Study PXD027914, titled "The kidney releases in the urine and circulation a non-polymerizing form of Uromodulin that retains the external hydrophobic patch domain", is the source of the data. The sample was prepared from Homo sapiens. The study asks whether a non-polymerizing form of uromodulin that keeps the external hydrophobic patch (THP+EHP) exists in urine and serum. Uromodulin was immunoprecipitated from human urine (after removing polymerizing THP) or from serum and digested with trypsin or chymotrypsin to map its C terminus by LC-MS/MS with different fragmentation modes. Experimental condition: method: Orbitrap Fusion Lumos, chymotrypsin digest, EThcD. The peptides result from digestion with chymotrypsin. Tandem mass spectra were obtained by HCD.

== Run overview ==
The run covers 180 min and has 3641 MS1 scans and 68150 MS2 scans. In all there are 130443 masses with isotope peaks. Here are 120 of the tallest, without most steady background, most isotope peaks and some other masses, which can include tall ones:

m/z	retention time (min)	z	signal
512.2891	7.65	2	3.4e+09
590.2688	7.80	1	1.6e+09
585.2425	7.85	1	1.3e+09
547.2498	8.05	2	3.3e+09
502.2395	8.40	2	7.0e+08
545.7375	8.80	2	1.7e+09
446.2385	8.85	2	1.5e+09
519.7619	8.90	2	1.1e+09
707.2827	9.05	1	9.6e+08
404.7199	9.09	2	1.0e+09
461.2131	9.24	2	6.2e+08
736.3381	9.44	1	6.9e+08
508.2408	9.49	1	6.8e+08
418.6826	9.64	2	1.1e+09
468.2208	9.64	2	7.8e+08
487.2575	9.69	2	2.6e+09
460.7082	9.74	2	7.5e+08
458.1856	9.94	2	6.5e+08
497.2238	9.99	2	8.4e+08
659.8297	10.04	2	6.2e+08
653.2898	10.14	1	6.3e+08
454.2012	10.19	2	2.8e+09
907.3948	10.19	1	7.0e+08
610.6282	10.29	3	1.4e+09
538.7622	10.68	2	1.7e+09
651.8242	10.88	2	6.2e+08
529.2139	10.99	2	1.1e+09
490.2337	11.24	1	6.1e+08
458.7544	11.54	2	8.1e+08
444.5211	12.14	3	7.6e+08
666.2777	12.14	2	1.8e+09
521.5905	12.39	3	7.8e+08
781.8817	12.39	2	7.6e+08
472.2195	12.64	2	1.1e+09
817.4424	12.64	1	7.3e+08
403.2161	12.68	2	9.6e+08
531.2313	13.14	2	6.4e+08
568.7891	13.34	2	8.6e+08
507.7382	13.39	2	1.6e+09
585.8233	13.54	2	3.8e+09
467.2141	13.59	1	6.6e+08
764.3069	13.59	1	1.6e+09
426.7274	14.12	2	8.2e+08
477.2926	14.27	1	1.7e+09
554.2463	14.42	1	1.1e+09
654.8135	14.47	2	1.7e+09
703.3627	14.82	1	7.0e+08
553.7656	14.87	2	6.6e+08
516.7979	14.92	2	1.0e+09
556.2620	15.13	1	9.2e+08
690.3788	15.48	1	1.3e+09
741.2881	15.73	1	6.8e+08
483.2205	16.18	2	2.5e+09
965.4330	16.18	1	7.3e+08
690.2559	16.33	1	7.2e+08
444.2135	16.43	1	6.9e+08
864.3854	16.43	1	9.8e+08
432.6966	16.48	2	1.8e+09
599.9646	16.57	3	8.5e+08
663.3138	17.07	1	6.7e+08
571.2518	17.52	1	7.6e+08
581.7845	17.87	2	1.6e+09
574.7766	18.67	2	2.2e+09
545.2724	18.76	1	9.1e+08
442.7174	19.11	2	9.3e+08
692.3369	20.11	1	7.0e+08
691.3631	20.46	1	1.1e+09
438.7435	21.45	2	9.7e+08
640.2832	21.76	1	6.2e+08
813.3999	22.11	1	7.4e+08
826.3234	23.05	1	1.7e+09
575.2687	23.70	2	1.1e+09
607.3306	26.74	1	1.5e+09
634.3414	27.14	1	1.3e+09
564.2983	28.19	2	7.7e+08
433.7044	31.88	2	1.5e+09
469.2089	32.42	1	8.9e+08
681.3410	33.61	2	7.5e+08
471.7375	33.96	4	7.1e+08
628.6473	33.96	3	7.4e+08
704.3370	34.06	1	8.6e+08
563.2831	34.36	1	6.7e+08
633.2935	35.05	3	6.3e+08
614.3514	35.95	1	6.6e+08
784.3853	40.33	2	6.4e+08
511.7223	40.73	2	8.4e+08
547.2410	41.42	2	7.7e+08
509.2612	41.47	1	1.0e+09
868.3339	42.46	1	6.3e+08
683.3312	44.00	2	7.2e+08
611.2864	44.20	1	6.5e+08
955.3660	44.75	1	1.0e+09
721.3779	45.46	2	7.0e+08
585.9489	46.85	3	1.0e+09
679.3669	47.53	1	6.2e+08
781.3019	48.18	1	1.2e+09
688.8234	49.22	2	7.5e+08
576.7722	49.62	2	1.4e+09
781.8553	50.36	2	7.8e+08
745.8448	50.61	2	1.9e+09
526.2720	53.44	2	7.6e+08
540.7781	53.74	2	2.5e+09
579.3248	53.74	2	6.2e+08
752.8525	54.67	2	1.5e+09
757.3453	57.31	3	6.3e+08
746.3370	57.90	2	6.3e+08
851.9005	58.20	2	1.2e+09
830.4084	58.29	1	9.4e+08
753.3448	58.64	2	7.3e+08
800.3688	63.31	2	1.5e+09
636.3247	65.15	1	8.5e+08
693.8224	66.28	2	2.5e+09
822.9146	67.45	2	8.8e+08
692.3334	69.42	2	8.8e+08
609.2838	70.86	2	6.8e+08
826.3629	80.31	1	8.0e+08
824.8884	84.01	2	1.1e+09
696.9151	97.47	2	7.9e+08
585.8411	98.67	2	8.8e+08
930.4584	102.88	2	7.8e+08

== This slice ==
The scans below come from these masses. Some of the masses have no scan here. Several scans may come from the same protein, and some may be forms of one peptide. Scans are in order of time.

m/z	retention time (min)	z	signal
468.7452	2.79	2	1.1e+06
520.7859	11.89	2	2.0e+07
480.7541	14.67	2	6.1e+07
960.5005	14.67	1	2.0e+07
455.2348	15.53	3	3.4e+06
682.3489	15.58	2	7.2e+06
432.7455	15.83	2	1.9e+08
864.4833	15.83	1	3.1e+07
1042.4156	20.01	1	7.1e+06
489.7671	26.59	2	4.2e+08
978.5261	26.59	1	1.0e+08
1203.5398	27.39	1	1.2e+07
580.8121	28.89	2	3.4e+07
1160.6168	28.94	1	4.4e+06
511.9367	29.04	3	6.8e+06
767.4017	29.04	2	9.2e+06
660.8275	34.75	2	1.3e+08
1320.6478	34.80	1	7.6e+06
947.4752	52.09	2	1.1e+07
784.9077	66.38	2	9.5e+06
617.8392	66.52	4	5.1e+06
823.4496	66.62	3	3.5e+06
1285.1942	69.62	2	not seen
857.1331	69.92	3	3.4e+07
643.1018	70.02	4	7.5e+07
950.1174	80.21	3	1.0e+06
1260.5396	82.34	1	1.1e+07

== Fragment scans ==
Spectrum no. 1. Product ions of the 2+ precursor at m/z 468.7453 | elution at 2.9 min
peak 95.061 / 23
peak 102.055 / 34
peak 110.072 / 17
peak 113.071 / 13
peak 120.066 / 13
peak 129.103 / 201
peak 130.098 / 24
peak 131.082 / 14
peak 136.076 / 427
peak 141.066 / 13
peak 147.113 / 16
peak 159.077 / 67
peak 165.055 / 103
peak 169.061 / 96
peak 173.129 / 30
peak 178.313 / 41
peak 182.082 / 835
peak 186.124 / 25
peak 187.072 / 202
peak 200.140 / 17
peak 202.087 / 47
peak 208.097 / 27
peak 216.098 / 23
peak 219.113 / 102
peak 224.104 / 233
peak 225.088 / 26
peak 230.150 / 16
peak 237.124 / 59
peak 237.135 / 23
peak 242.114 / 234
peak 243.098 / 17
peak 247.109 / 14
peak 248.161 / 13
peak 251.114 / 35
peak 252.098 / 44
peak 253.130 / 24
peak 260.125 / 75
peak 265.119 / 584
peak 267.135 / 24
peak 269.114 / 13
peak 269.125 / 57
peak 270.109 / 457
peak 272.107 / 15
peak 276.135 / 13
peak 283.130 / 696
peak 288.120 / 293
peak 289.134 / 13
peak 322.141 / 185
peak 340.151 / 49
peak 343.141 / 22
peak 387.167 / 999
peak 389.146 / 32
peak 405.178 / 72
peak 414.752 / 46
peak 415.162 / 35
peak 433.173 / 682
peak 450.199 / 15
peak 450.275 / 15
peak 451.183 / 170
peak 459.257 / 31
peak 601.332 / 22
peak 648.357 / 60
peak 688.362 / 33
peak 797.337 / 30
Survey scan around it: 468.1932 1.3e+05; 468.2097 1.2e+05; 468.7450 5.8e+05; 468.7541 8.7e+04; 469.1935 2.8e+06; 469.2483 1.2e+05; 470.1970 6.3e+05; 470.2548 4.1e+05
Annotated peaks: no ion series assigned
Peptide: no peptide assigned

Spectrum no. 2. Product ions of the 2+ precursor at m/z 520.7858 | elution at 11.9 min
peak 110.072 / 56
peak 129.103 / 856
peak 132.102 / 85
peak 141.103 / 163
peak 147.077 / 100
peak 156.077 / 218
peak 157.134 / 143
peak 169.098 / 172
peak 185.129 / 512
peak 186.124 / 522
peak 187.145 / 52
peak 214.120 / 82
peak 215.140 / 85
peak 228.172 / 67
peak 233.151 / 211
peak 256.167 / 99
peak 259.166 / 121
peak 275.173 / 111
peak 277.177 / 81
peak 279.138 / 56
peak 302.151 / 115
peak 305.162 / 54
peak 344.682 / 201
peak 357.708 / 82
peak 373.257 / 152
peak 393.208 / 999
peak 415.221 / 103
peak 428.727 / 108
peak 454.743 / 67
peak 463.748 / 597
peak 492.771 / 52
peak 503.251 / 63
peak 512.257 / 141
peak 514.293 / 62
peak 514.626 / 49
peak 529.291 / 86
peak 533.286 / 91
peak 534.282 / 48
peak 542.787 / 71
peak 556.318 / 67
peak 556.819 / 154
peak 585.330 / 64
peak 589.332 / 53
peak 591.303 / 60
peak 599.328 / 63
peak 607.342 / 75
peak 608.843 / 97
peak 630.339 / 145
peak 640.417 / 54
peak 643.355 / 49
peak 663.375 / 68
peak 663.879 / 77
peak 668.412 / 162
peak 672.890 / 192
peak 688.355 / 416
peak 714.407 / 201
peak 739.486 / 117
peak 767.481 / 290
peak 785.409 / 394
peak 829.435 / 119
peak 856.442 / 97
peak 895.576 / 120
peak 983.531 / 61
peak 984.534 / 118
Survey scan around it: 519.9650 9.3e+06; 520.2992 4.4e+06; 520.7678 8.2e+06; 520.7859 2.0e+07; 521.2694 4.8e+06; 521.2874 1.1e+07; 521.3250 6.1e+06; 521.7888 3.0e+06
Annotated peaks:
| m/z | ion |
|---|---|
| 156.077 | y1 +H |
| 534.282 | y4 +HQL |
| 591.303 | y5 +G |
| 688.355 | y6 +P |
| 344.682 | y6(2+) |
| 785.409 | y7 +P |
| 393.208 | y7(2+) |
| 856.442 | y8 +A |
| 428.727 | y8(2+) |
| 185.129 | b2 +LA |
| 256.167 | b3 +A |
| 157.134 | a2 |
| 228.172 | a3 |
| 533.286 | int PGHQL |
| 630.339 | int PPGHQL |
| 110.072 | immonium H |
Peptide: LAAPPGHQLH
Est. probability: 0.99
Source protein: Alpha-2-HS-glycoprotein (AHSG, P02765)

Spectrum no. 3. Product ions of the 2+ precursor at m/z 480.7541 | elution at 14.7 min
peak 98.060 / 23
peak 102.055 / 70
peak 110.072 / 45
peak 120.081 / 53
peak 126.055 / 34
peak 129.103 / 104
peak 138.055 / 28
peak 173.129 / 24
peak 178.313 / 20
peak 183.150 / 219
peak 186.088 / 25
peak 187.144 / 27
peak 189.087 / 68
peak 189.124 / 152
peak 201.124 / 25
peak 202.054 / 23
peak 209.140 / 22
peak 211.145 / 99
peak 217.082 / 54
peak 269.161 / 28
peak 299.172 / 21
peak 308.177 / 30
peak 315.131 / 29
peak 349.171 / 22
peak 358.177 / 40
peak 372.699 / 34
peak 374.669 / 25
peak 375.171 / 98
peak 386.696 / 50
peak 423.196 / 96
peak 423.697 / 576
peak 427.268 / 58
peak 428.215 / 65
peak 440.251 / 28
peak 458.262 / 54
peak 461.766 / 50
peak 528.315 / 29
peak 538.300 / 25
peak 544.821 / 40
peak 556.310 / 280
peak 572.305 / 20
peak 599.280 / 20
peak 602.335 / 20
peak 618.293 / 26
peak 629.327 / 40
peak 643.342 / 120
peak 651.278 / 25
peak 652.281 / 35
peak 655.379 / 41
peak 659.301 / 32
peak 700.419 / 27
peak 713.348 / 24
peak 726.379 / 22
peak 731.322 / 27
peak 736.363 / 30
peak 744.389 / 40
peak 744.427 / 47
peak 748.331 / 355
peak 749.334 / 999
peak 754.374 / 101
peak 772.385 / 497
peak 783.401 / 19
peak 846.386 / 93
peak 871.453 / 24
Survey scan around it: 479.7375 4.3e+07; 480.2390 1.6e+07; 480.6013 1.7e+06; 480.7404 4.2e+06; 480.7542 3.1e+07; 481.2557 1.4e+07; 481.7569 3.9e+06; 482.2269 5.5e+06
Annotated peaks:
| m/z | ion |
|---|---|
| 189.124 | y2 +VA |
| 744.427 | y8 |
| 217.082 | b2 +SE |
| 458.262 | b4 +KL |
| 572.305 | b6 +GG |
| 643.342 | b7 +A |
| 772.385 | b8 +E |
| 386.696 | b8(2+) |
| 871.453 | b9 +V |
| 428.215 | y5-18 |
| 440.251 | b4-18 |
| 754.374 | b8-18 |
| 189.087 | a2 |
| 744.389 | a8 |
| 186.088 | int GGA |
| 299.172 | int LGGA |
| 315.131 | int GGAE |
| 102.055 | immonium E |
Peptide: SEKLGGAEVA
Est. probability: 0.99
Source protein: Alpha-2-HS-glycoprotein (AHSG, P02765)

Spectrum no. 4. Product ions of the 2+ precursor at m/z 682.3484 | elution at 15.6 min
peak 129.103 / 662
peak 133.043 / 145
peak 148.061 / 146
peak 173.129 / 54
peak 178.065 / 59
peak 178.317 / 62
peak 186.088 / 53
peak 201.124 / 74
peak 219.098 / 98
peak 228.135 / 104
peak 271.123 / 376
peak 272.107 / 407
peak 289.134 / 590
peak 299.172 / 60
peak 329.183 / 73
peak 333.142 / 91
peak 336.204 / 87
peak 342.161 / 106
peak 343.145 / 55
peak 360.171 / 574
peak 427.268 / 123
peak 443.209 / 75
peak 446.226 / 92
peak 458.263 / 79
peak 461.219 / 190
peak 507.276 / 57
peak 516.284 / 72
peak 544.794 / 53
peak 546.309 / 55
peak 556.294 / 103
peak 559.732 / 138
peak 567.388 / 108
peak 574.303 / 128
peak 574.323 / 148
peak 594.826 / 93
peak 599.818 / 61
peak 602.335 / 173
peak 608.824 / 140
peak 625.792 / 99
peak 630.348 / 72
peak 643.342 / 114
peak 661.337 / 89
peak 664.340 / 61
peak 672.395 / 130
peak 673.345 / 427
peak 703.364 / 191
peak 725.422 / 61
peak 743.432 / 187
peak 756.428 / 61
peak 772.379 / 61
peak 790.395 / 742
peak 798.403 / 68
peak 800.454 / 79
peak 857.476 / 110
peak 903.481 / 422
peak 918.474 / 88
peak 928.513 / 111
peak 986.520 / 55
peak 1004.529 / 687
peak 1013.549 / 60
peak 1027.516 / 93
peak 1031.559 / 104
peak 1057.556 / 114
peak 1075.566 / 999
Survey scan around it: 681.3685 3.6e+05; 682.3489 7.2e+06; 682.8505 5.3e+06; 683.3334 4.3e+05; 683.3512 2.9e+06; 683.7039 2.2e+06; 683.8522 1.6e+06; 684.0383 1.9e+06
Annotated peaks:
| m/z | ion |
|---|---|
| 148.061 | y1 +E |
| 219.098 | y2 +A |
| 333.142 | y4 +GG |
| 446.226 | y5 +L |
| 574.323 | y6 +K |
| 703.364 | y7 +E |
| 790.395 | y8 +S |
| 903.481 | y9 +L |
| 1004.529 | y10 +T |
| 1075.566 | y11 +A |
| 602.335 | y12(2+) +K |
| 289.134 | b2 +C[Carbamidomethyl]K |
| 360.171 | b3 +A |
| 461.219 | b4 +T |
| 574.303 | b5 +L |
| 661.337 | b6 +S |
| 918.474 | b8 +EK |
| 1031.559 | b9 +L |
| 516.284 | b9(2+) |
| 544.794 | b10(2+) +G |
| 608.824 | b12(2+) +GA |
| 986.520 | y10-18 |
| 1057.556 | y11-18 |
| 271.123 | b2-18 |
| 272.107 | b2-17 |
| 342.161 | b3-18 |
| 343.145 | b3-17 |
| 443.209 | b4-18 |
| 556.294 | b5-18 |
| 1013.549 | b9-18 |
| 507.276 | b9-18(2+) |
| 599.818 | b12-18(2+) |
| 133.043 | a1 |
| 546.309 | a5 |
| 673.345 | precursor-18(2+) |
| 173.129 | int LS-28 |
| 186.088 | int GGA |
| 201.124 | int LS |
| 228.135 | int LGG |
| 299.172 | int LGGA |
| 458.263 | int LSEK |
Peptide: C[Carbamidomethyl]KATLSEKLGGAE
Est. probability: 0.99
Source protein: Alpha-2-HS-glycoprotein (AHSG, P02765)

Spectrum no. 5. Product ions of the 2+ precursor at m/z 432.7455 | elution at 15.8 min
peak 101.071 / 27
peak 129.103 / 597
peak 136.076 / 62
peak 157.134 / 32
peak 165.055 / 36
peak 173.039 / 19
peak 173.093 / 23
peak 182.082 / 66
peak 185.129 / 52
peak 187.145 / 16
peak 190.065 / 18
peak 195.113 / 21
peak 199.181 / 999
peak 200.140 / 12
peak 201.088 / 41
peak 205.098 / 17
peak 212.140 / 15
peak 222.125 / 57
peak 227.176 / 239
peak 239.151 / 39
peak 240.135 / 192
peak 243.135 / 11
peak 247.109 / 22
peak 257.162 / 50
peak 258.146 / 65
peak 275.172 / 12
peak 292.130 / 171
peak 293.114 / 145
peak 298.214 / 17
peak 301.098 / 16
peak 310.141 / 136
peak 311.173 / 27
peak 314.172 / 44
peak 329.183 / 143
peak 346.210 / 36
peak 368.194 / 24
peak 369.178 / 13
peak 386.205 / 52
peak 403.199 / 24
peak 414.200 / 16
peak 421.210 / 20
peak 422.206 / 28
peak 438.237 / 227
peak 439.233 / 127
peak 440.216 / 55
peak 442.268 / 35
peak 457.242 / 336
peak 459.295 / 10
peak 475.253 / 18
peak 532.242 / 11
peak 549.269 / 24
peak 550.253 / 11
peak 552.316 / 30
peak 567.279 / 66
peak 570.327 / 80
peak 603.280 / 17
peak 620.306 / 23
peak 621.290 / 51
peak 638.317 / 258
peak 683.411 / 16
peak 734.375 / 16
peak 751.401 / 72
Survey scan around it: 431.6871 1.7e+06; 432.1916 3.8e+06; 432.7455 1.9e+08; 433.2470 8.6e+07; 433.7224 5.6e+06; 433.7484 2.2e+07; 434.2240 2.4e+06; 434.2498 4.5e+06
Annotated peaks:
| m/z | ion |
|---|---|
| 182.082 | y1 +Y |
| 310.141 | y2 +Q |
| 438.237 | y3 +K |
| 567.279 | y4 +E |
| 638.317 | y5 +A |
| 751.401 | y6 +L |
| 227.176 | b2 +LL |
| 298.214 | b3 +A |
| 683.411 | b6 +EKQ |
| 292.130 | y2-18 |
| 293.114 | y2-17 |
| 421.210 | y3-17 |
| 549.269 | y4-18 |
| 550.253 | y4-17 |
| 620.306 | y5-18 |
| 621.290 | y5-17 |
| 734.375 | y6-17 |
| 199.181 | a2 |
| 157.134 | int LA-28 |
| 173.093 | int AE-28 |
| 185.129 | int LA |
| 201.088 | int AE |
| 240.135 | int EK-18 |
| 257.162 | int KQ |
| 258.146 | int EK |
| 311.173 | int AEK-18 |
| 314.172 | int LAE |
| 329.183 | int AEK |
| 368.194 | int EKQ-18 |
| 386.205 | int EKQ |
| 442.268 | int LAEK |
| 457.242 | int AEKQ |
| 101.071 | immonium Q |
| 136.076 | immonium Y |
Peptide: LLAEKQY
Est. probability: 0.99
Source protein: Alpha-2-HS-glycoprotein (AHSG, P02765)

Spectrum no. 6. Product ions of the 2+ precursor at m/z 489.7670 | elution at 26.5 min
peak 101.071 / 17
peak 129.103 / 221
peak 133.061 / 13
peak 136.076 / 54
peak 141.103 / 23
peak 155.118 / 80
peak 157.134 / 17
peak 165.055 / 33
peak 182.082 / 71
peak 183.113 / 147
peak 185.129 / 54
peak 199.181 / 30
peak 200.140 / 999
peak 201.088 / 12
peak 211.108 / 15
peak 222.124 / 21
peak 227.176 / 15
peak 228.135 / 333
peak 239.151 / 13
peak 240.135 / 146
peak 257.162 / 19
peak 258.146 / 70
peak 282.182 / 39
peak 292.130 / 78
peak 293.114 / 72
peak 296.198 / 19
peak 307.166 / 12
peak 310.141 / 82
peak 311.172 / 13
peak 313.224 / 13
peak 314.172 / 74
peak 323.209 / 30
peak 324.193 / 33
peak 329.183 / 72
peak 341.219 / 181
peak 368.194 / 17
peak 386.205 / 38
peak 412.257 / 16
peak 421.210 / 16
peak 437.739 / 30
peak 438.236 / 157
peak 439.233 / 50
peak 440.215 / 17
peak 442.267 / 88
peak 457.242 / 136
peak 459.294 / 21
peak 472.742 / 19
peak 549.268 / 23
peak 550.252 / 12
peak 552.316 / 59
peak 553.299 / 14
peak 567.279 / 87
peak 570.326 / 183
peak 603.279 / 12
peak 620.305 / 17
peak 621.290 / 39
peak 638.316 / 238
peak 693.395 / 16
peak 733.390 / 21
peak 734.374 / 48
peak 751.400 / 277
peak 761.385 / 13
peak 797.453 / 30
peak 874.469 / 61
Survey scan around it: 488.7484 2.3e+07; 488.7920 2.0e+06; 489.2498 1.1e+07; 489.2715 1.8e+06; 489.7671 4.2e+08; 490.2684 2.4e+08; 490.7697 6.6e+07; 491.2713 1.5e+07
Relative to scan 5, the neutral mass is about 114.04 Da heavier. Shared peaks include that scan's y1, y2, y3, y4, y5 and y6. Shifted by that mass: scan 5's b2 to 341.219 (b3 here), b3 to 412.257 (b4 here), b6 to 797.453 (b7 here).
Annotated peaks:
| m/z | ion |
|---|---|
| 182.082 | y1 +Y |
| 310.141 | y2 +Q |
| 438.236 | y3 +K |
| 567.279 | y4 +E |
| 638.316 | y5 +A |
| 751.400 | y6 +L |
| 228.135 | b2 +NL |
| 341.219 | b3 +L |
| 412.257 | b4 +A |
| 797.453 | b7 +EKQ |
| 292.130 | y2-18 |
| 293.114 | y2-17 |
| 421.210 | y3-17 |
| 549.268 | y4-18 |
| 550.252 | y4-17 |
| 620.305 | y5-18 |
| 621.290 | y5-17 |
| 733.390 | y6-18 |
| 734.374 | y6-17 |
| 211.108 | b2-17 |
| 323.209 | b3-18 |
| 324.193 | b3-17 |
| 200.140 | a2 |
| 313.224 | a3 |
| 157.134 | int LA-28 |
| 185.129 | int LA |
| 199.181 | int LL-28 |
| 201.088 | int AE |
| 227.176 | int LL |
| 240.135 | int EK-18 |
| 257.162 | int KQ |
| 258.146 | int EK |
| 311.172 | int AEK-18 |
| 314.172 | int LAE |
| 329.183 | int AEK |
| 368.194 | int EKQ-18 |
| 386.205 | int EKQ |
| 442.267 | int LAEK |
| 457.242 | int AEKQ |
| 101.071 | immonium Q |
| 136.076 | immonium Y |
Peptide: NLLAEKQY
Est. probability: 0.99
Source protein: Alpha-2-HS-glycoprotein (AHSG, P02765)

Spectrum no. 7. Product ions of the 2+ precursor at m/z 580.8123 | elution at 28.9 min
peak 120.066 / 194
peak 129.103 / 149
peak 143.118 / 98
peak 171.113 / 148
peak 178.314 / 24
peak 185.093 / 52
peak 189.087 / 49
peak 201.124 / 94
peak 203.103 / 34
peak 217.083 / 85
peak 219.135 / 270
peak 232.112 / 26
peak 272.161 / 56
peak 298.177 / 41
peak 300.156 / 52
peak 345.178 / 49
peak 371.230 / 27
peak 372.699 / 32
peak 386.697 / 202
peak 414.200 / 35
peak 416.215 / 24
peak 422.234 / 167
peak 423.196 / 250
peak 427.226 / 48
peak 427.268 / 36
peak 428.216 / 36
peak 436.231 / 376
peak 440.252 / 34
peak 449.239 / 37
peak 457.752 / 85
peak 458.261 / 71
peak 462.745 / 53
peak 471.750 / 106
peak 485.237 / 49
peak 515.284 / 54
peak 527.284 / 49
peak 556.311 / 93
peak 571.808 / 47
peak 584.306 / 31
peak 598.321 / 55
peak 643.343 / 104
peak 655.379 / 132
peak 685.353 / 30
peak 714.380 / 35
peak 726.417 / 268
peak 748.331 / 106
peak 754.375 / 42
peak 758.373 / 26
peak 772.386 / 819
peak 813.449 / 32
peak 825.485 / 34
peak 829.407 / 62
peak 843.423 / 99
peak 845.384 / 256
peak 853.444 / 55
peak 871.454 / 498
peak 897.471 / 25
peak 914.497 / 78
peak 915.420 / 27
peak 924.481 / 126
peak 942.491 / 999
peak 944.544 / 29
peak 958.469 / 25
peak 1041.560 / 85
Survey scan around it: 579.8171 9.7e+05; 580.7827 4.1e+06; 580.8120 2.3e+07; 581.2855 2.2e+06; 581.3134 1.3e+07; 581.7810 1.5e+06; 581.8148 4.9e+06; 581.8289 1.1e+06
Relative to scan 3, the neutral mass is about 200.12 Da heavier. Recurring here: that scan's b2, b4, b7, b8, b8(2+) and b9. Shifted by that mass: that scan's y8 to 944.544 (y10 here).
Annotated peaks:
| m/z | ion |
|---|---|
| 120.066 | y1 +T |
| 219.135 | y2 +V |
| 944.544 | y10 |
| 217.083 | b2 +SE |
| 345.178 | b3 +K |
| 458.261 | b4 +L |
| 515.284 | b5 +G |
| 643.343 | b7 +GA |
| 772.386 | b8 +E |
| 386.697 | b8(2+) |
| 871.454 | b9 +V |
| 436.231 | b9(2+) |
| 942.491 | b10 +A |
| 471.750 | b10(2+) |
| 1041.560 | b11 +V |
| 201.124 | y2-18 |
| 272.161 | y3-18 |
| 371.230 | y4-18 |
| 685.353 | y8-18 |
| 440.252 | b4-18 |
| 754.375 | b8-18 |
| 853.444 | b9-18 |
| 427.226 | b9-18(2+) |
| 924.481 | b10-18 |
| 462.745 | b10-18(2+) |
| 189.087 | a2 |
| 914.497 | a10 |
| 571.808 | precursor-18(2+) |
| 143.118 | int LG-28 |
| 171.113 | int LG |
| 300.156 | int AEV |
Peptide: SEKLGGAEVAVT
Est. probability: 0.99
Source protein: Alpha-2-HS-glycoprotein (AHSG, P02765)

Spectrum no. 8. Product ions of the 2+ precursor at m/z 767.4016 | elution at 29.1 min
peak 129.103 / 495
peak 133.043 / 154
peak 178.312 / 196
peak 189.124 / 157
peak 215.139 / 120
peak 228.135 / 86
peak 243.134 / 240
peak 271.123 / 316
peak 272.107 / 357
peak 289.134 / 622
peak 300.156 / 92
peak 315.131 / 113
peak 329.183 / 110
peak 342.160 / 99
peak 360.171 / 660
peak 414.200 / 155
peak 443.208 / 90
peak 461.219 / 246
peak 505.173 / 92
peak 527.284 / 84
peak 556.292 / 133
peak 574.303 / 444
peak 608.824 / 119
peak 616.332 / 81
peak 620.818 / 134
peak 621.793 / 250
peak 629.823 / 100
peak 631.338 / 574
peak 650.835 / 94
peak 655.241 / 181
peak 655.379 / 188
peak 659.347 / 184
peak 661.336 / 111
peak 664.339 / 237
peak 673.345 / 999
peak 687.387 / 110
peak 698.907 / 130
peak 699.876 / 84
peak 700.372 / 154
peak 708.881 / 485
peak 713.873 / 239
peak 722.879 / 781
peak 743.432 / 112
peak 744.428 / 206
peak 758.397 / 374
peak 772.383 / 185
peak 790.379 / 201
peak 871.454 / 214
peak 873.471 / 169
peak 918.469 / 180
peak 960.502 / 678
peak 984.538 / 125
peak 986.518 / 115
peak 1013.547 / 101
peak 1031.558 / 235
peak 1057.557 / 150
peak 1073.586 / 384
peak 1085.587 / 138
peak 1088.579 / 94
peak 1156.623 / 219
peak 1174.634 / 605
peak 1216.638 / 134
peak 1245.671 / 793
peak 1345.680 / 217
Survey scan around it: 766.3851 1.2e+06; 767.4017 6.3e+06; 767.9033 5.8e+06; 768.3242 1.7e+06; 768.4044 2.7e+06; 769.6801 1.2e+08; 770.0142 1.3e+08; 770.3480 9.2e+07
Relative to scan 4, the neutral mass is about 170.11 Da heavier. Shared peaks include that scan's b2, b3, b4, b5, b6, b8, b9 and b12(2+). Moved by the same mass: scan 4's y5 to 616.332 (y7 here), y6 to 744.428 (y8 here), y7 to 873.471 (y9 here), y8 to 960.502 (y10 here), y9 to 1073.586 (y11 here).
Annotated peaks:
| m/z | ion |
|---|---|
| 189.124 | y2 +VA |
| 616.332 | y7 |
| 744.428 | y8 +K |
| 873.471 | y9 +E |
| 960.502 | y10 +S |
| 1073.586 | y11 +L |
| 1174.634 | y12 +T |
| 1245.671 | y13 +A |
| 687.387 | y14(2+) +K |
| 289.134 | b2 +C[Carbamidomethyl]K |
| 360.171 | b3 +A |
| 461.219 | b4 +T |
| 574.303 | b5 +L |
| 661.336 | b6 +S |
| 790.379 | b7 +E |
| 918.469 | b8 +K |
| 1031.558 | b9 +L |
| 1088.579 | b10 +G |
| 1216.638 | b12 +GA |
| 608.824 | b12(2+) |
| 1345.680 | b13 +E |
| 673.345 | b13(2+) |
| 722.879 | b14(2+) +V |
| 300.156 | y3-18 |
| 1156.623 | y12-18 |
| 271.123 | b2-18 |
| 272.107 | b2-17 |
| 342.160 | b3-18 |
| 443.208 | b4-18 |
| 556.292 | b5-18 |
| 1013.547 | b9-18 |
| 664.339 | b13-18(2+) |
| 713.873 | b14-18(2+) |
| 133.043 | a1 |
| 758.397 | precursor-18(2+) |
| 215.139 | int TL |
| 228.135 | int LGG |
| 315.131 | int GGAE |
Peptide: C[Carbamidomethyl]KATLSEKLGGAEVA
Est. probability: 0.99
Source protein: Alpha-2-HS-glycoprotein (AHSG, P02765)

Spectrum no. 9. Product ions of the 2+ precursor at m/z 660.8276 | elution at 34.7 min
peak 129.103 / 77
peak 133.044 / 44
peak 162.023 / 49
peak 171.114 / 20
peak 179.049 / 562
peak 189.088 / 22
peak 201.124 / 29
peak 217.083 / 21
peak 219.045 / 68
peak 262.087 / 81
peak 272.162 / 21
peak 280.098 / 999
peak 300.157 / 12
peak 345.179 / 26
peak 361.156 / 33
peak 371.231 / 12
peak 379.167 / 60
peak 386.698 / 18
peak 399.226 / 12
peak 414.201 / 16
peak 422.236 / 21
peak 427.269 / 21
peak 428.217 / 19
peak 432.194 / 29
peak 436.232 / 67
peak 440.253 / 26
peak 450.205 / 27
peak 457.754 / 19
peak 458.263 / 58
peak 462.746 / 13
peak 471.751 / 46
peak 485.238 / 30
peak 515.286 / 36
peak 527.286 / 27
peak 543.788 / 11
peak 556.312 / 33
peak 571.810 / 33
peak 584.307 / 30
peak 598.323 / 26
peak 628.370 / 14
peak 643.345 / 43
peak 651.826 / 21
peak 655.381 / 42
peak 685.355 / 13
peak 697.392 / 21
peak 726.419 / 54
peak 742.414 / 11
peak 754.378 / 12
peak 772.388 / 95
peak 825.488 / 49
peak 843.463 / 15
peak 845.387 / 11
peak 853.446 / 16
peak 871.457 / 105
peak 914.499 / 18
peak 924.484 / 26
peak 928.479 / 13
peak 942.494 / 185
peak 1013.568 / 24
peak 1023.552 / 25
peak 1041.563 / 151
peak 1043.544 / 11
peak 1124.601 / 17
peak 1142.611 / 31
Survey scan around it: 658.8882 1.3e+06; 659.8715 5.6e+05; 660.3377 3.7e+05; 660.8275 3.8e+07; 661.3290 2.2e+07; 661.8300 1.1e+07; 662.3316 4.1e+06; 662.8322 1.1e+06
Relative to scan 7, the neutral mass is about 160.03 Da heavier. The peaks in common include that scan's b7, b8, b8(2+), b9, b9(2+), b10, b10(2+) and b11. Shifted by that mass: that scan's y1 to 280.098 (y2 here), y2 to 379.167 (y3 here).
Annotated peaks:
| m/z | ion |
|---|---|
| 179.049 | y1 +C[Carbamidomethyl] |
| 280.098 | y2 +T |
| 379.167 | y3 +V |
| 450.205 | y4 +A |
| 217.083 | b2 +SE |
| 345.179 | b3 +K |
| 458.263 | b4 +L |
| 515.286 | b5 +G |
| 643.345 | b7 +GA |
| 772.388 | b8 +E |
| 386.698 | b8(2+) |
| 871.457 | b9 +V |
| 436.232 | b9(2+) |
| 942.494 | b10 +A |
| 471.751 | b10(2+) |
| 1041.563 | b11 +V |
| 1142.611 | b12 +T |
| 571.810 | b12(2+) |
| 262.087 | y2-18 |
| 361.156 | y3-18 |
| 432.194 | y4-18 |
| 845.387 | y9-18 |
| 543.788 | y11-18(2+) |
| 440.253 | b4-18 |
| 754.378 | b8-18 |
| 853.446 | b9-18 |
| 924.484 | b10-18 |
| 462.746 | b10-18(2+) |
| 1023.552 | b11-18 |
| 1124.601 | b12-18 |
| 189.088 | a2 |
| 843.463 | a9 |
| 914.499 | a10 |
| 1013.568 | a11 |
| 651.826 | precursor-18(2+) |
| 171.114 | int LG |
| 201.124 | int VT |
| 272.162 | int AVT |
| 300.157 | int AEV |
| 371.231 | int EKL |
| 399.226 | int EVAV |
| 133.044 | immonium C(cam) |
Peptide: SEKLGGAEVAVTC[Carbamidomethyl]
Est. probability: 0.99
Source protein: Alpha-2-HS-glycoprotein (AHSG, P02765)

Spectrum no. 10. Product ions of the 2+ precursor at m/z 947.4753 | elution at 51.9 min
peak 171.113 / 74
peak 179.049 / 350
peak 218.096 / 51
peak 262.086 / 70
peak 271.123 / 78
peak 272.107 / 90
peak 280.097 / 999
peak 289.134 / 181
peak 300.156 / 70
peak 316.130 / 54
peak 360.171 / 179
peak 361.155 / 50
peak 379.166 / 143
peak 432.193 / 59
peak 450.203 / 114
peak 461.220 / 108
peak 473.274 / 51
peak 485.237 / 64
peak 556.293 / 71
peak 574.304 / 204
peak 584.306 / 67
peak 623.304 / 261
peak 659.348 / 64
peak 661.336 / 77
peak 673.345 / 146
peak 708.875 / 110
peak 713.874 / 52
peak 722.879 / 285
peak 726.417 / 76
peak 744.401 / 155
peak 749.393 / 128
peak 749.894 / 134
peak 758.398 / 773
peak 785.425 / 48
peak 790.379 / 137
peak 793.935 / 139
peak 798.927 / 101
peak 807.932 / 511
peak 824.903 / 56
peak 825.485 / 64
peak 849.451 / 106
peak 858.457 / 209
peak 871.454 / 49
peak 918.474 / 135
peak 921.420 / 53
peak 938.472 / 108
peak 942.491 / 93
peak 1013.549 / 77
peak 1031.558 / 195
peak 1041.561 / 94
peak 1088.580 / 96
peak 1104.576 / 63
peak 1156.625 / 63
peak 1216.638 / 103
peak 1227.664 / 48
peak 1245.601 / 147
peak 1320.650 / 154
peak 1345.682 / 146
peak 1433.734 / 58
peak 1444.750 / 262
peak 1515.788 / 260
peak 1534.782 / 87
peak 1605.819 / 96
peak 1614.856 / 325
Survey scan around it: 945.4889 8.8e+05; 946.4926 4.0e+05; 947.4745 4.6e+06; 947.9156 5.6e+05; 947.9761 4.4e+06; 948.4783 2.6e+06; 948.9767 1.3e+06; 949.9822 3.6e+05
Compared with scan 8, this peptide measures about 360.15 Da heavier. The peaks in common include that scan's b7, b8, b9, b10, b12, b13, b13(2+) and b14(2+). Shifted by that mass: scan 8's y8 to 1104.576 (y11 here), y10 to 1320.650 (y13 here), y11 to 1433.734 (y14 here), y12 to 1534.782 (y15 here), y13 to 1605.819 (y16 here).
Annotated peaks:
| m/z | ion |
|---|---|
| 179.049 | y1 +C[Carbamidomethyl] |
| 280.097 | y2 +T |
| 379.166 | y3 +V |
| 450.203 | y4 +A |
| 1104.576 | y11 |
| 1320.650 | y13 +SE |
| 1433.734 | y14 +L |
| 1534.782 | y15 +T |
| 1605.819 | y16 +A |
| 289.134 | b2 +C[Carbamidomethyl]K |
| 360.171 | b3 +A |
| 461.220 | b4 +T |
| 574.304 | b5 +L |
| 661.336 | b6 +S |
| 790.379 | b7 +E |
| 918.474 | b8 +K |
| 1031.558 | b9 +L |
| 1088.580 | b10 +G |
| 1216.638 | b12 +GA |
| 1345.682 | b13 +E |
| 673.345 | b13(2+) |
| 1444.750 | b14 +V |
| 722.879 | b14(2+) |
| 1515.788 | b15 +A |
| 758.398 | b15(2+) |
| 1614.856 | b16 +V |
| 807.932 | b16(2+) |
| 858.457 | b17(2+) +T |
| 262.086 | y2-18 |
| 361.155 | y3-18 |
| 432.193 | y4-18 |
| 271.123 | b2-18 |
| 272.107 | b2-17 |
| 556.293 | b5-18 |
| 1013.549 | b9-18 |
| 713.874 | b14-18(2+) |
| 749.393 | b15-18(2+) |
| 798.927 | b16-18(2+) |
| 849.451 | b17-18(2+) |
| 938.472 | precursor-18(2+) |
| 171.113 | int LG |
| 300.156 | int AEV |
| 749.894 | b15-18(2+) 13C |
Peptide: C[Carbamidomethyl]KATLSEKLGGAEVAVTC[Carbamidomethyl]
Est. probability: 0.99
Source protein: Alpha-2-HS-glycoprotein (AHSG, P02765)

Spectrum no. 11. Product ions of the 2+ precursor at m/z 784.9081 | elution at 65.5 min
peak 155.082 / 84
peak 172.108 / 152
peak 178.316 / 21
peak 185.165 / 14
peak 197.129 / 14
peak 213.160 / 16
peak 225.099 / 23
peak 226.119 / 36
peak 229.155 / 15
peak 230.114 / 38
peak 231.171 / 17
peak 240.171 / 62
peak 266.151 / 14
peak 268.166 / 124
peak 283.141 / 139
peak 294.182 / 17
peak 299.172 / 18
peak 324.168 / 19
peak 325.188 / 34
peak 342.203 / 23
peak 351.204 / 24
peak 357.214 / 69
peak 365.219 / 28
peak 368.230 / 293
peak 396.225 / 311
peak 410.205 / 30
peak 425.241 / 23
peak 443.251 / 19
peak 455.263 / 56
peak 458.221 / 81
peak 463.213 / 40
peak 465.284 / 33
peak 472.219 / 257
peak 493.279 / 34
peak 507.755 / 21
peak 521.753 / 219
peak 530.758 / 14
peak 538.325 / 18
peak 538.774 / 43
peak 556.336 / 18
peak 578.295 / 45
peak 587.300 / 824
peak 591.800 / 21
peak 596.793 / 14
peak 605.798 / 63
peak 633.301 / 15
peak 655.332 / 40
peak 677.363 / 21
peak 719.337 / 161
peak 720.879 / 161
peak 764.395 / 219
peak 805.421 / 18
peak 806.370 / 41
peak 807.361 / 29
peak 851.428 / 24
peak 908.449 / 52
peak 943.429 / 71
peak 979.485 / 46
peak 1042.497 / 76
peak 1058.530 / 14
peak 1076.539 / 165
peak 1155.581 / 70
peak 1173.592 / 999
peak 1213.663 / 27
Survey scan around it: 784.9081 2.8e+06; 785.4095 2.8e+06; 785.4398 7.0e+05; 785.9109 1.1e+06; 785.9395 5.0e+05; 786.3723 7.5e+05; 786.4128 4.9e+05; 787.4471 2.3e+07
Annotated peaks:
| m/z | ion |
|---|---|
| 231.171 | y2 +VL |
| 368.230 | y3 +H |
| 455.263 | y4 +S |
| 764.395 | y7 +PPD |
| 851.428 | y8 +S |
| 908.449 | y9 +G |
| 979.485 | y10 +A |
| 1076.539 | y11 +P |
| 538.774 | y11(2+) |
| 1173.592 | y12 +P |
| 587.300 | y12(2+) |
| 720.879 | y15(2+) +PGL |
| 226.119 | b3 +GAP |
| 283.141 | b4 +G |
| 396.225 | b5 +L |
| 493.279 | b6 +P |
| 805.421 | b10 |
| 213.160 | y2-18 |
| 1058.530 | y11-18 |
| 1155.581 | y12-18 |
| 578.295 | y12-18(2+) |
| 465.284 | a6 |
| 155.082 | int PG |
| 225.099 | int SH |
| 266.151 | int PPA |
| 268.166 | int PGL |
| 324.168 | int SHV |
| 365.219 | int PGLP |
| 410.205 | int PPAGS |
| 633.301 | int PPDSHV |
Peptide: GAPGLPPAGSPPDSHVL
Est. probability: 0.99
Source protein: Alpha-2-HS-glycoprotein (AHSG, P02765)

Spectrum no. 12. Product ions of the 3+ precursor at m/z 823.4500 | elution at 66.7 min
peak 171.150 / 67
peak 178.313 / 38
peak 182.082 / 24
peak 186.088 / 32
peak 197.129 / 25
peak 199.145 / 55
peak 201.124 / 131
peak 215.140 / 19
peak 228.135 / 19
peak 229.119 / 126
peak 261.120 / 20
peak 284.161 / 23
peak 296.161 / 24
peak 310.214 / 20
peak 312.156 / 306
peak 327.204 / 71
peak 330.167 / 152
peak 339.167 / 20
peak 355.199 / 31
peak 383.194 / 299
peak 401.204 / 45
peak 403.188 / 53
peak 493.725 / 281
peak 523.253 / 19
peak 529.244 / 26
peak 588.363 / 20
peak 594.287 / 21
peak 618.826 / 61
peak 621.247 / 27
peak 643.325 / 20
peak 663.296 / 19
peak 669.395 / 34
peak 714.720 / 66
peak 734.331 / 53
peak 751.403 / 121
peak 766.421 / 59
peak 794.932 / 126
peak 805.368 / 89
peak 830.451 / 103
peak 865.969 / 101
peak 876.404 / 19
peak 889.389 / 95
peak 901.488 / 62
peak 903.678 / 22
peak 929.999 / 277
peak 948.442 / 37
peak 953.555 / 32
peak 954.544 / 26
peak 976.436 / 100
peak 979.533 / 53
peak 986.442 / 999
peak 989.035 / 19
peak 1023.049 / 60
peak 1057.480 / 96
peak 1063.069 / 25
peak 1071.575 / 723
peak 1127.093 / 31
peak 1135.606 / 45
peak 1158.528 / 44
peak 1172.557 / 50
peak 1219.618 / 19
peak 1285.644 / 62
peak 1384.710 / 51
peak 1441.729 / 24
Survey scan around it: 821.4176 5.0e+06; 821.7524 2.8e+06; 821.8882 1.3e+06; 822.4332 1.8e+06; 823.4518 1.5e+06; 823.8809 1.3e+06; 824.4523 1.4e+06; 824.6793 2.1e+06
Annotated peaks:
| m/z | ion |
|---|---|
| 618.826 | y10(2+) |
| 766.421 | y13(2+) +PVV |
| 794.932 | y14(2+) +G |
| 830.451 | y15(2+) +A |
| 865.969 | y16(2+) +A |
| 901.488 | y17(2+) +A |
| 929.999 | y18(2+) +G |
| 979.533 | y19(2+) +V |
| 1023.049 | y20(2+) +S |
| 1071.575 | y21(2+) +P |
| 714.720 | y21(3+) |
| 1135.606 | y22(2+) +Q |
| 199.145 | b2 +VV |
| 327.204 | b3 +Q |
| 1219.618 | y10-17 |
| 1063.069 | y21-17(2+) |
| 1127.093 | y22-17(2+) |
| 171.150 | a2 |
| 228.135 | int VGA |
| 284.161 | int PSV |
Peptide: VVQPSVGAAAGPVVPPC[Carbamidomethyl]PGRIRHF
Est. probability: 0.90
Source protein: Alpha-2-HS-glycoprotein (AHSG, P02765)

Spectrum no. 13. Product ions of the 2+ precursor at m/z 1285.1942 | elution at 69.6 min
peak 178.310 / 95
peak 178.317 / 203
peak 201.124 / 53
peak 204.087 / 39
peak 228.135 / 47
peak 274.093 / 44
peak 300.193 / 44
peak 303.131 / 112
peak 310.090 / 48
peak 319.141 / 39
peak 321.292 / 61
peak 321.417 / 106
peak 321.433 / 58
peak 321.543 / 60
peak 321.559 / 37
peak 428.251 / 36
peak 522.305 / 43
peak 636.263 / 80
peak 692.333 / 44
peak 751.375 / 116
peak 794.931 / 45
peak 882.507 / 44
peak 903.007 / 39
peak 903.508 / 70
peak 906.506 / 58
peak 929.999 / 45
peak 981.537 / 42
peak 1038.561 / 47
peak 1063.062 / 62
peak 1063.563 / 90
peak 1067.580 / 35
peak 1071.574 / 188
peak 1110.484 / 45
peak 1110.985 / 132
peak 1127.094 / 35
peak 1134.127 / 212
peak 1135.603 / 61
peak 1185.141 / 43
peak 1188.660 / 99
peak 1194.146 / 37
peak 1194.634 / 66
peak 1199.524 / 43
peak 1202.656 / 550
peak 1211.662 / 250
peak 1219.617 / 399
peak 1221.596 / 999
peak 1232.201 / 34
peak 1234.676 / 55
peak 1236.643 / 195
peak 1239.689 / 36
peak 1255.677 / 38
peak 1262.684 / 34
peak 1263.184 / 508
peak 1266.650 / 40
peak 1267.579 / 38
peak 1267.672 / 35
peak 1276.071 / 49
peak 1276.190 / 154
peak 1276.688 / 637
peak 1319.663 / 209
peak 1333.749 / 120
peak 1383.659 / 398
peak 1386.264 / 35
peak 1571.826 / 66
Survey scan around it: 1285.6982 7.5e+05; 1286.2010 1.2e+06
Against scan 12, this peptide measures about 101.05 Da heavier. Shared peaks include that scan's y14(2+), y18(2+) and y21(2+). Shifted by that mass: that scan's b2 to 300.193 (b3 here), b3 to 428.251 (b4 here).
Annotated peaks:
| m/z | ion |
|---|---|
| 882.507 | y7 |
| 1236.643 | y10 +PPC[Carbamidomethyl] |
| 794.931 | y14(2+) |
| 929.999 | y18(2+) |
| 1071.574 | y21(2+) +PSV |
| 1185.141 | y23(2+) +VQ |
| 201.124 | b2 +TV |
| 300.193 | b3 +V |
| 428.251 | b4 +Q |
| 981.537 | b11 |
| 1038.561 | b12 +G |
| 1135.603 | b13 +P |
| 1234.676 | b14 +V |
| 1333.749 | b15 +V |
| 1134.127 | b23(2+) |
| 1202.656 | b24(2+) +H |
| 1219.617 | y10-17 |
| 1571.826 | y14-17 |
| 1063.062 | y21-17(2+) |
| 1127.094 | y22-17(2+) |
| 1194.146 | b24-17(2+) |
| 1276.190 | precursor-18(2+) |
| 1276.688 | precursor-17(2+) |
| 228.135 | int VQ |
| 1063.563 | y21-17(2+) 13C |
Peptide: TVVQPSVGAAAGPVVPPC[Carbamidomethyl]PGRIRHF
Est. probability: 0.99
Source protein: Alpha-2-HS-glycoprotein (AHSG, P02765)

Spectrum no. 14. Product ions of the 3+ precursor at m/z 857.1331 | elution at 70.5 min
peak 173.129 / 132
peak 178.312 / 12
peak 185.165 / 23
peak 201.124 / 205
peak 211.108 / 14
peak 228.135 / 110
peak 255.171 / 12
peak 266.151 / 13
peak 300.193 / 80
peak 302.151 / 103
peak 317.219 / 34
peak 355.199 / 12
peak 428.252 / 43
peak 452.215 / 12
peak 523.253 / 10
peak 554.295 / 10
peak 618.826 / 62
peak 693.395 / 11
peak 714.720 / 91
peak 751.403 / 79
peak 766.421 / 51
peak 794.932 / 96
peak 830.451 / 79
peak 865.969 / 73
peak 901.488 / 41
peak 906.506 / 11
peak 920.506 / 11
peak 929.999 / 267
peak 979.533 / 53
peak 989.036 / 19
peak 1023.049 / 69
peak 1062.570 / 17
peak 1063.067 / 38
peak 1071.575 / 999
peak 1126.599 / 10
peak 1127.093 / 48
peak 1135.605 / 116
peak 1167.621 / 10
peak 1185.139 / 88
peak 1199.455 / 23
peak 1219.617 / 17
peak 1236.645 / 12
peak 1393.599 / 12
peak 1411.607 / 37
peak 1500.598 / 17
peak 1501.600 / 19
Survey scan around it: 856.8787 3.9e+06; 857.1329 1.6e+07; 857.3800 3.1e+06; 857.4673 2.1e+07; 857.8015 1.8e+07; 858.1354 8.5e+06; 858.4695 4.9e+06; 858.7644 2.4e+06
The same neutral mass as scan 13, in a different charge state. Shared peaks include scan 13's b3, b4, b13, y10, y14(2+), y18(2+), y21(2+) and y23(2+).
Annotated peaks:
| m/z | ion |
|---|---|
| 1236.645 | y10 |
| 618.826 | y10(2+) |
| 766.421 | y13(2+) +PVV |
| 794.932 | y14(2+) +G |
| 830.451 | y15(2+) +A |
| 865.969 | y16(2+) +A |
| 901.488 | y17(2+) +A |
| 929.999 | y18(2+) +G |
| 979.533 | y19(2+) +V |
| 1023.049 | y20(2+) +S |
| 1071.575 | y21(2+) +P |
| 1185.139 | y23(2+) +VQ |
| 201.124 | b2 +TV |
| 300.193 | b3 +V |
| 428.252 | b4 +Q |
| 1135.605 | b13 |
| 1219.617 | y10-17 |
| 1062.570 | y21-18(2+) |
| 1063.067 | y21-17(2+) |
| 1126.599 | y22-18(2+) |
| 1127.093 | y22-17(2+) |
| 693.395 | b7-18 |
| 751.403 | b8-17 |
| 173.129 | a2 |
| 228.135 | int VQ |
Peptide: TVVQPSVGAAAGPVVPPC[Carbamidomethyl]PGRIRHF
Est. probability: 0.99
Source protein: Alpha-2-HS-glycoprotein (AHSG, P02765)

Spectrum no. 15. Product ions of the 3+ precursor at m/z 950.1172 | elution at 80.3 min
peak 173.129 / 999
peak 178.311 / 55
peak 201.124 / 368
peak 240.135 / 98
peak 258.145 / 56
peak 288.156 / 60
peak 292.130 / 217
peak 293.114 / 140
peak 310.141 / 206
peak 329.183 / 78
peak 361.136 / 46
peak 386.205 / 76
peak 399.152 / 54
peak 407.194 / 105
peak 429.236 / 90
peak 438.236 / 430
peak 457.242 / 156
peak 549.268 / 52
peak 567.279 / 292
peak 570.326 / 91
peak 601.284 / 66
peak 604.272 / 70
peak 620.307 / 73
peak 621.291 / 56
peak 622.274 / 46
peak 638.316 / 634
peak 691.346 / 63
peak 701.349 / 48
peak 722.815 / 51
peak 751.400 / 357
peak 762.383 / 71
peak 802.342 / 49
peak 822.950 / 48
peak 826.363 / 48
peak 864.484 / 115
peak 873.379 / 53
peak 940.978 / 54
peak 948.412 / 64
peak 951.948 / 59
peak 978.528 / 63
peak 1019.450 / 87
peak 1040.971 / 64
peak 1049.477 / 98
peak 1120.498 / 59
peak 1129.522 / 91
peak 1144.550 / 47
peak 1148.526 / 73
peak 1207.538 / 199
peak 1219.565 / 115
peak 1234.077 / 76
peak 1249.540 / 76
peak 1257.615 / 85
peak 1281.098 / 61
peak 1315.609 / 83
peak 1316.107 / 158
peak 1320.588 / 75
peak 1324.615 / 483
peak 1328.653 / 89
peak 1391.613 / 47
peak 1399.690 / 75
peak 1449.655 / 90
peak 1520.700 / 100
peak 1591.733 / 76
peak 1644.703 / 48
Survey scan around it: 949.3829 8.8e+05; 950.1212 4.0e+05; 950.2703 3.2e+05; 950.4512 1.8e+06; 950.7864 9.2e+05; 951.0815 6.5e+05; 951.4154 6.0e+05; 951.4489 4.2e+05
Against scan 6, the neutral mass is about 1869.81 Da heavier. The peaks in common include that scan's y2, y3, y4, y5 and y6.
Annotated peaks:
| m/z | ion |
|---|---|
| 310.141 | y2 +QY |
| 438.236 | y3 +K |
| 567.279 | y4 +E |
| 638.316 | y5 +A |
| 751.400 | y6 +L |
| 864.484 | y7 +L |
| 978.528 | y8 +N |
| 1129.522 | y9 +C[Trioxidation] |
| 1257.615 | y10 +K |
| 1328.653 | y11 +A |
| 1399.690 | y12 +A |
| 1144.550 | y20(2+) |
| 1281.098 | y23(2+) +GTD |
| 1324.615 | y24(2+) +S |
| 201.124 | b2 +TV |
| 288.156 | b3 +S |
| 1148.526 | b11 |
| 1219.565 | b12 +A |
| 1449.655 | b14 +TE |
| 1520.700 | b15 +A |
| 1591.733 | b16 +A |
| 1049.477 | b20(2+) |
| 292.130 | y2-18 |
| 293.114 | y2-17 |
| 549.268 | y4-18 |
| 620.307 | y5-18 |
| 621.291 | y5-17 |
| 691.346 | y12-18(2+) |
| 1315.609 | y24-18(2+) |
| 1316.107 | y24-17(2+) |
| 802.342 | b8-18 |
| 873.379 | b9-18 |
| 601.284 | b12-18(2+) |
| 1040.971 | b20-17(2+) |
| 173.129 | a2 |
| 240.135 | int KE-18 |
| 258.145 | int KE |
| 329.183 | int AKE |
| 361.136 | int SGTD |
| 386.205 | int EKQ |
| 457.242 | int AEKQ |
Peptide: TVSGTDC[Carbamidomethyl]VAKEATEAAKC[Trioxidation]NLLAEKQY
Est. probability: 0.90
Source protein: Alpha-2-HS-glycoprotein (AHSG, P02765)

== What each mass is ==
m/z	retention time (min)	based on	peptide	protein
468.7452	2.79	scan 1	not assigned	-
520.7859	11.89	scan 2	LAAPPGHQLH	AHSG
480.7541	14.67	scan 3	SEKLGGAEVA	AHSG
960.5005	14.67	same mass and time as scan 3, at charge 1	SEKLGGAEVA	AHSG
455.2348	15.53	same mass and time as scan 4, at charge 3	C[Carbamidomethyl]KATLSEKLGGAE	AHSG
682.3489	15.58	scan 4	C[Carbamidomethyl]KATLSEKLGGAE	AHSG
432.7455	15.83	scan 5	LLAEKQY	AHSG
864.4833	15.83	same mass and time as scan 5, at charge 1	LLAEKQY	AHSG
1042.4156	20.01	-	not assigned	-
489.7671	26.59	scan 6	NLLAEKQY	AHSG
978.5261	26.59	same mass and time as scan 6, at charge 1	NLLAEKQY	AHSG
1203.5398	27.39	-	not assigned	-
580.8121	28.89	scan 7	SEKLGGAEVAVT	AHSG
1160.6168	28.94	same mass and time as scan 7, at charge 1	SEKLGGAEVAVT	AHSG
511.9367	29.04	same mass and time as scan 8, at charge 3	C[Carbamidomethyl]KATLSEKLGGAEVA	AHSG
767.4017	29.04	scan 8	C[Carbamidomethyl]KATLSEKLGGAEVA	AHSG
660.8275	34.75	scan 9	SEKLGGAEVAVTC[Carbamidomethyl]	AHSG
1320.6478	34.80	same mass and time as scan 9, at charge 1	SEKLGGAEVAVTC[Carbamidomethyl]	AHSG
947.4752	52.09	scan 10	C[Carbamidomethyl]KATLSEKLGGAEVAVTC[Carbamidomethyl]	AHSG
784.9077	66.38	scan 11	GAPGLPPAGSPPDSHVL	AHSG
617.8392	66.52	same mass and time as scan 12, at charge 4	VVQPSVGAAAGPVVPPC[Carbamidomethyl]PGRIRHF	AHSG
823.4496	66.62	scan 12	VVQPSVGAAAGPVVPPC[Carbamidomethyl]PGRIRHF	AHSG
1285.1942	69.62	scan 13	TVVQPSVGAAAGPVVPPC[Carbamidomethyl]PGRIRHF	AHSG
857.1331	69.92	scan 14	TVVQPSVGAAAGPVVPPC[Carbamidomethyl]PGRIRHF	AHSG
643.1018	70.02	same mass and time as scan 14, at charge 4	TVVQPSVGAAAGPVVPPC[Carbamidomethyl]PGRIRHF	AHSG
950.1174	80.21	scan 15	TVSGTDC[Carbamidomethyl]VAKEATEAAKC[Trioxidation]NLLAEKQY	AHSG
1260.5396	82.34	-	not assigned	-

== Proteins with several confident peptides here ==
- Scans 2, 3, 4, 5, 6, 7, 8, 9, 10, 11, 12, 13, 14 and 15: 13 peptides of Alpha-2-HS-glycoprotein (AHSG, P02765). These scans cover residues 202-227, 230-247, 284-310 and 341-365 of its 367 residues.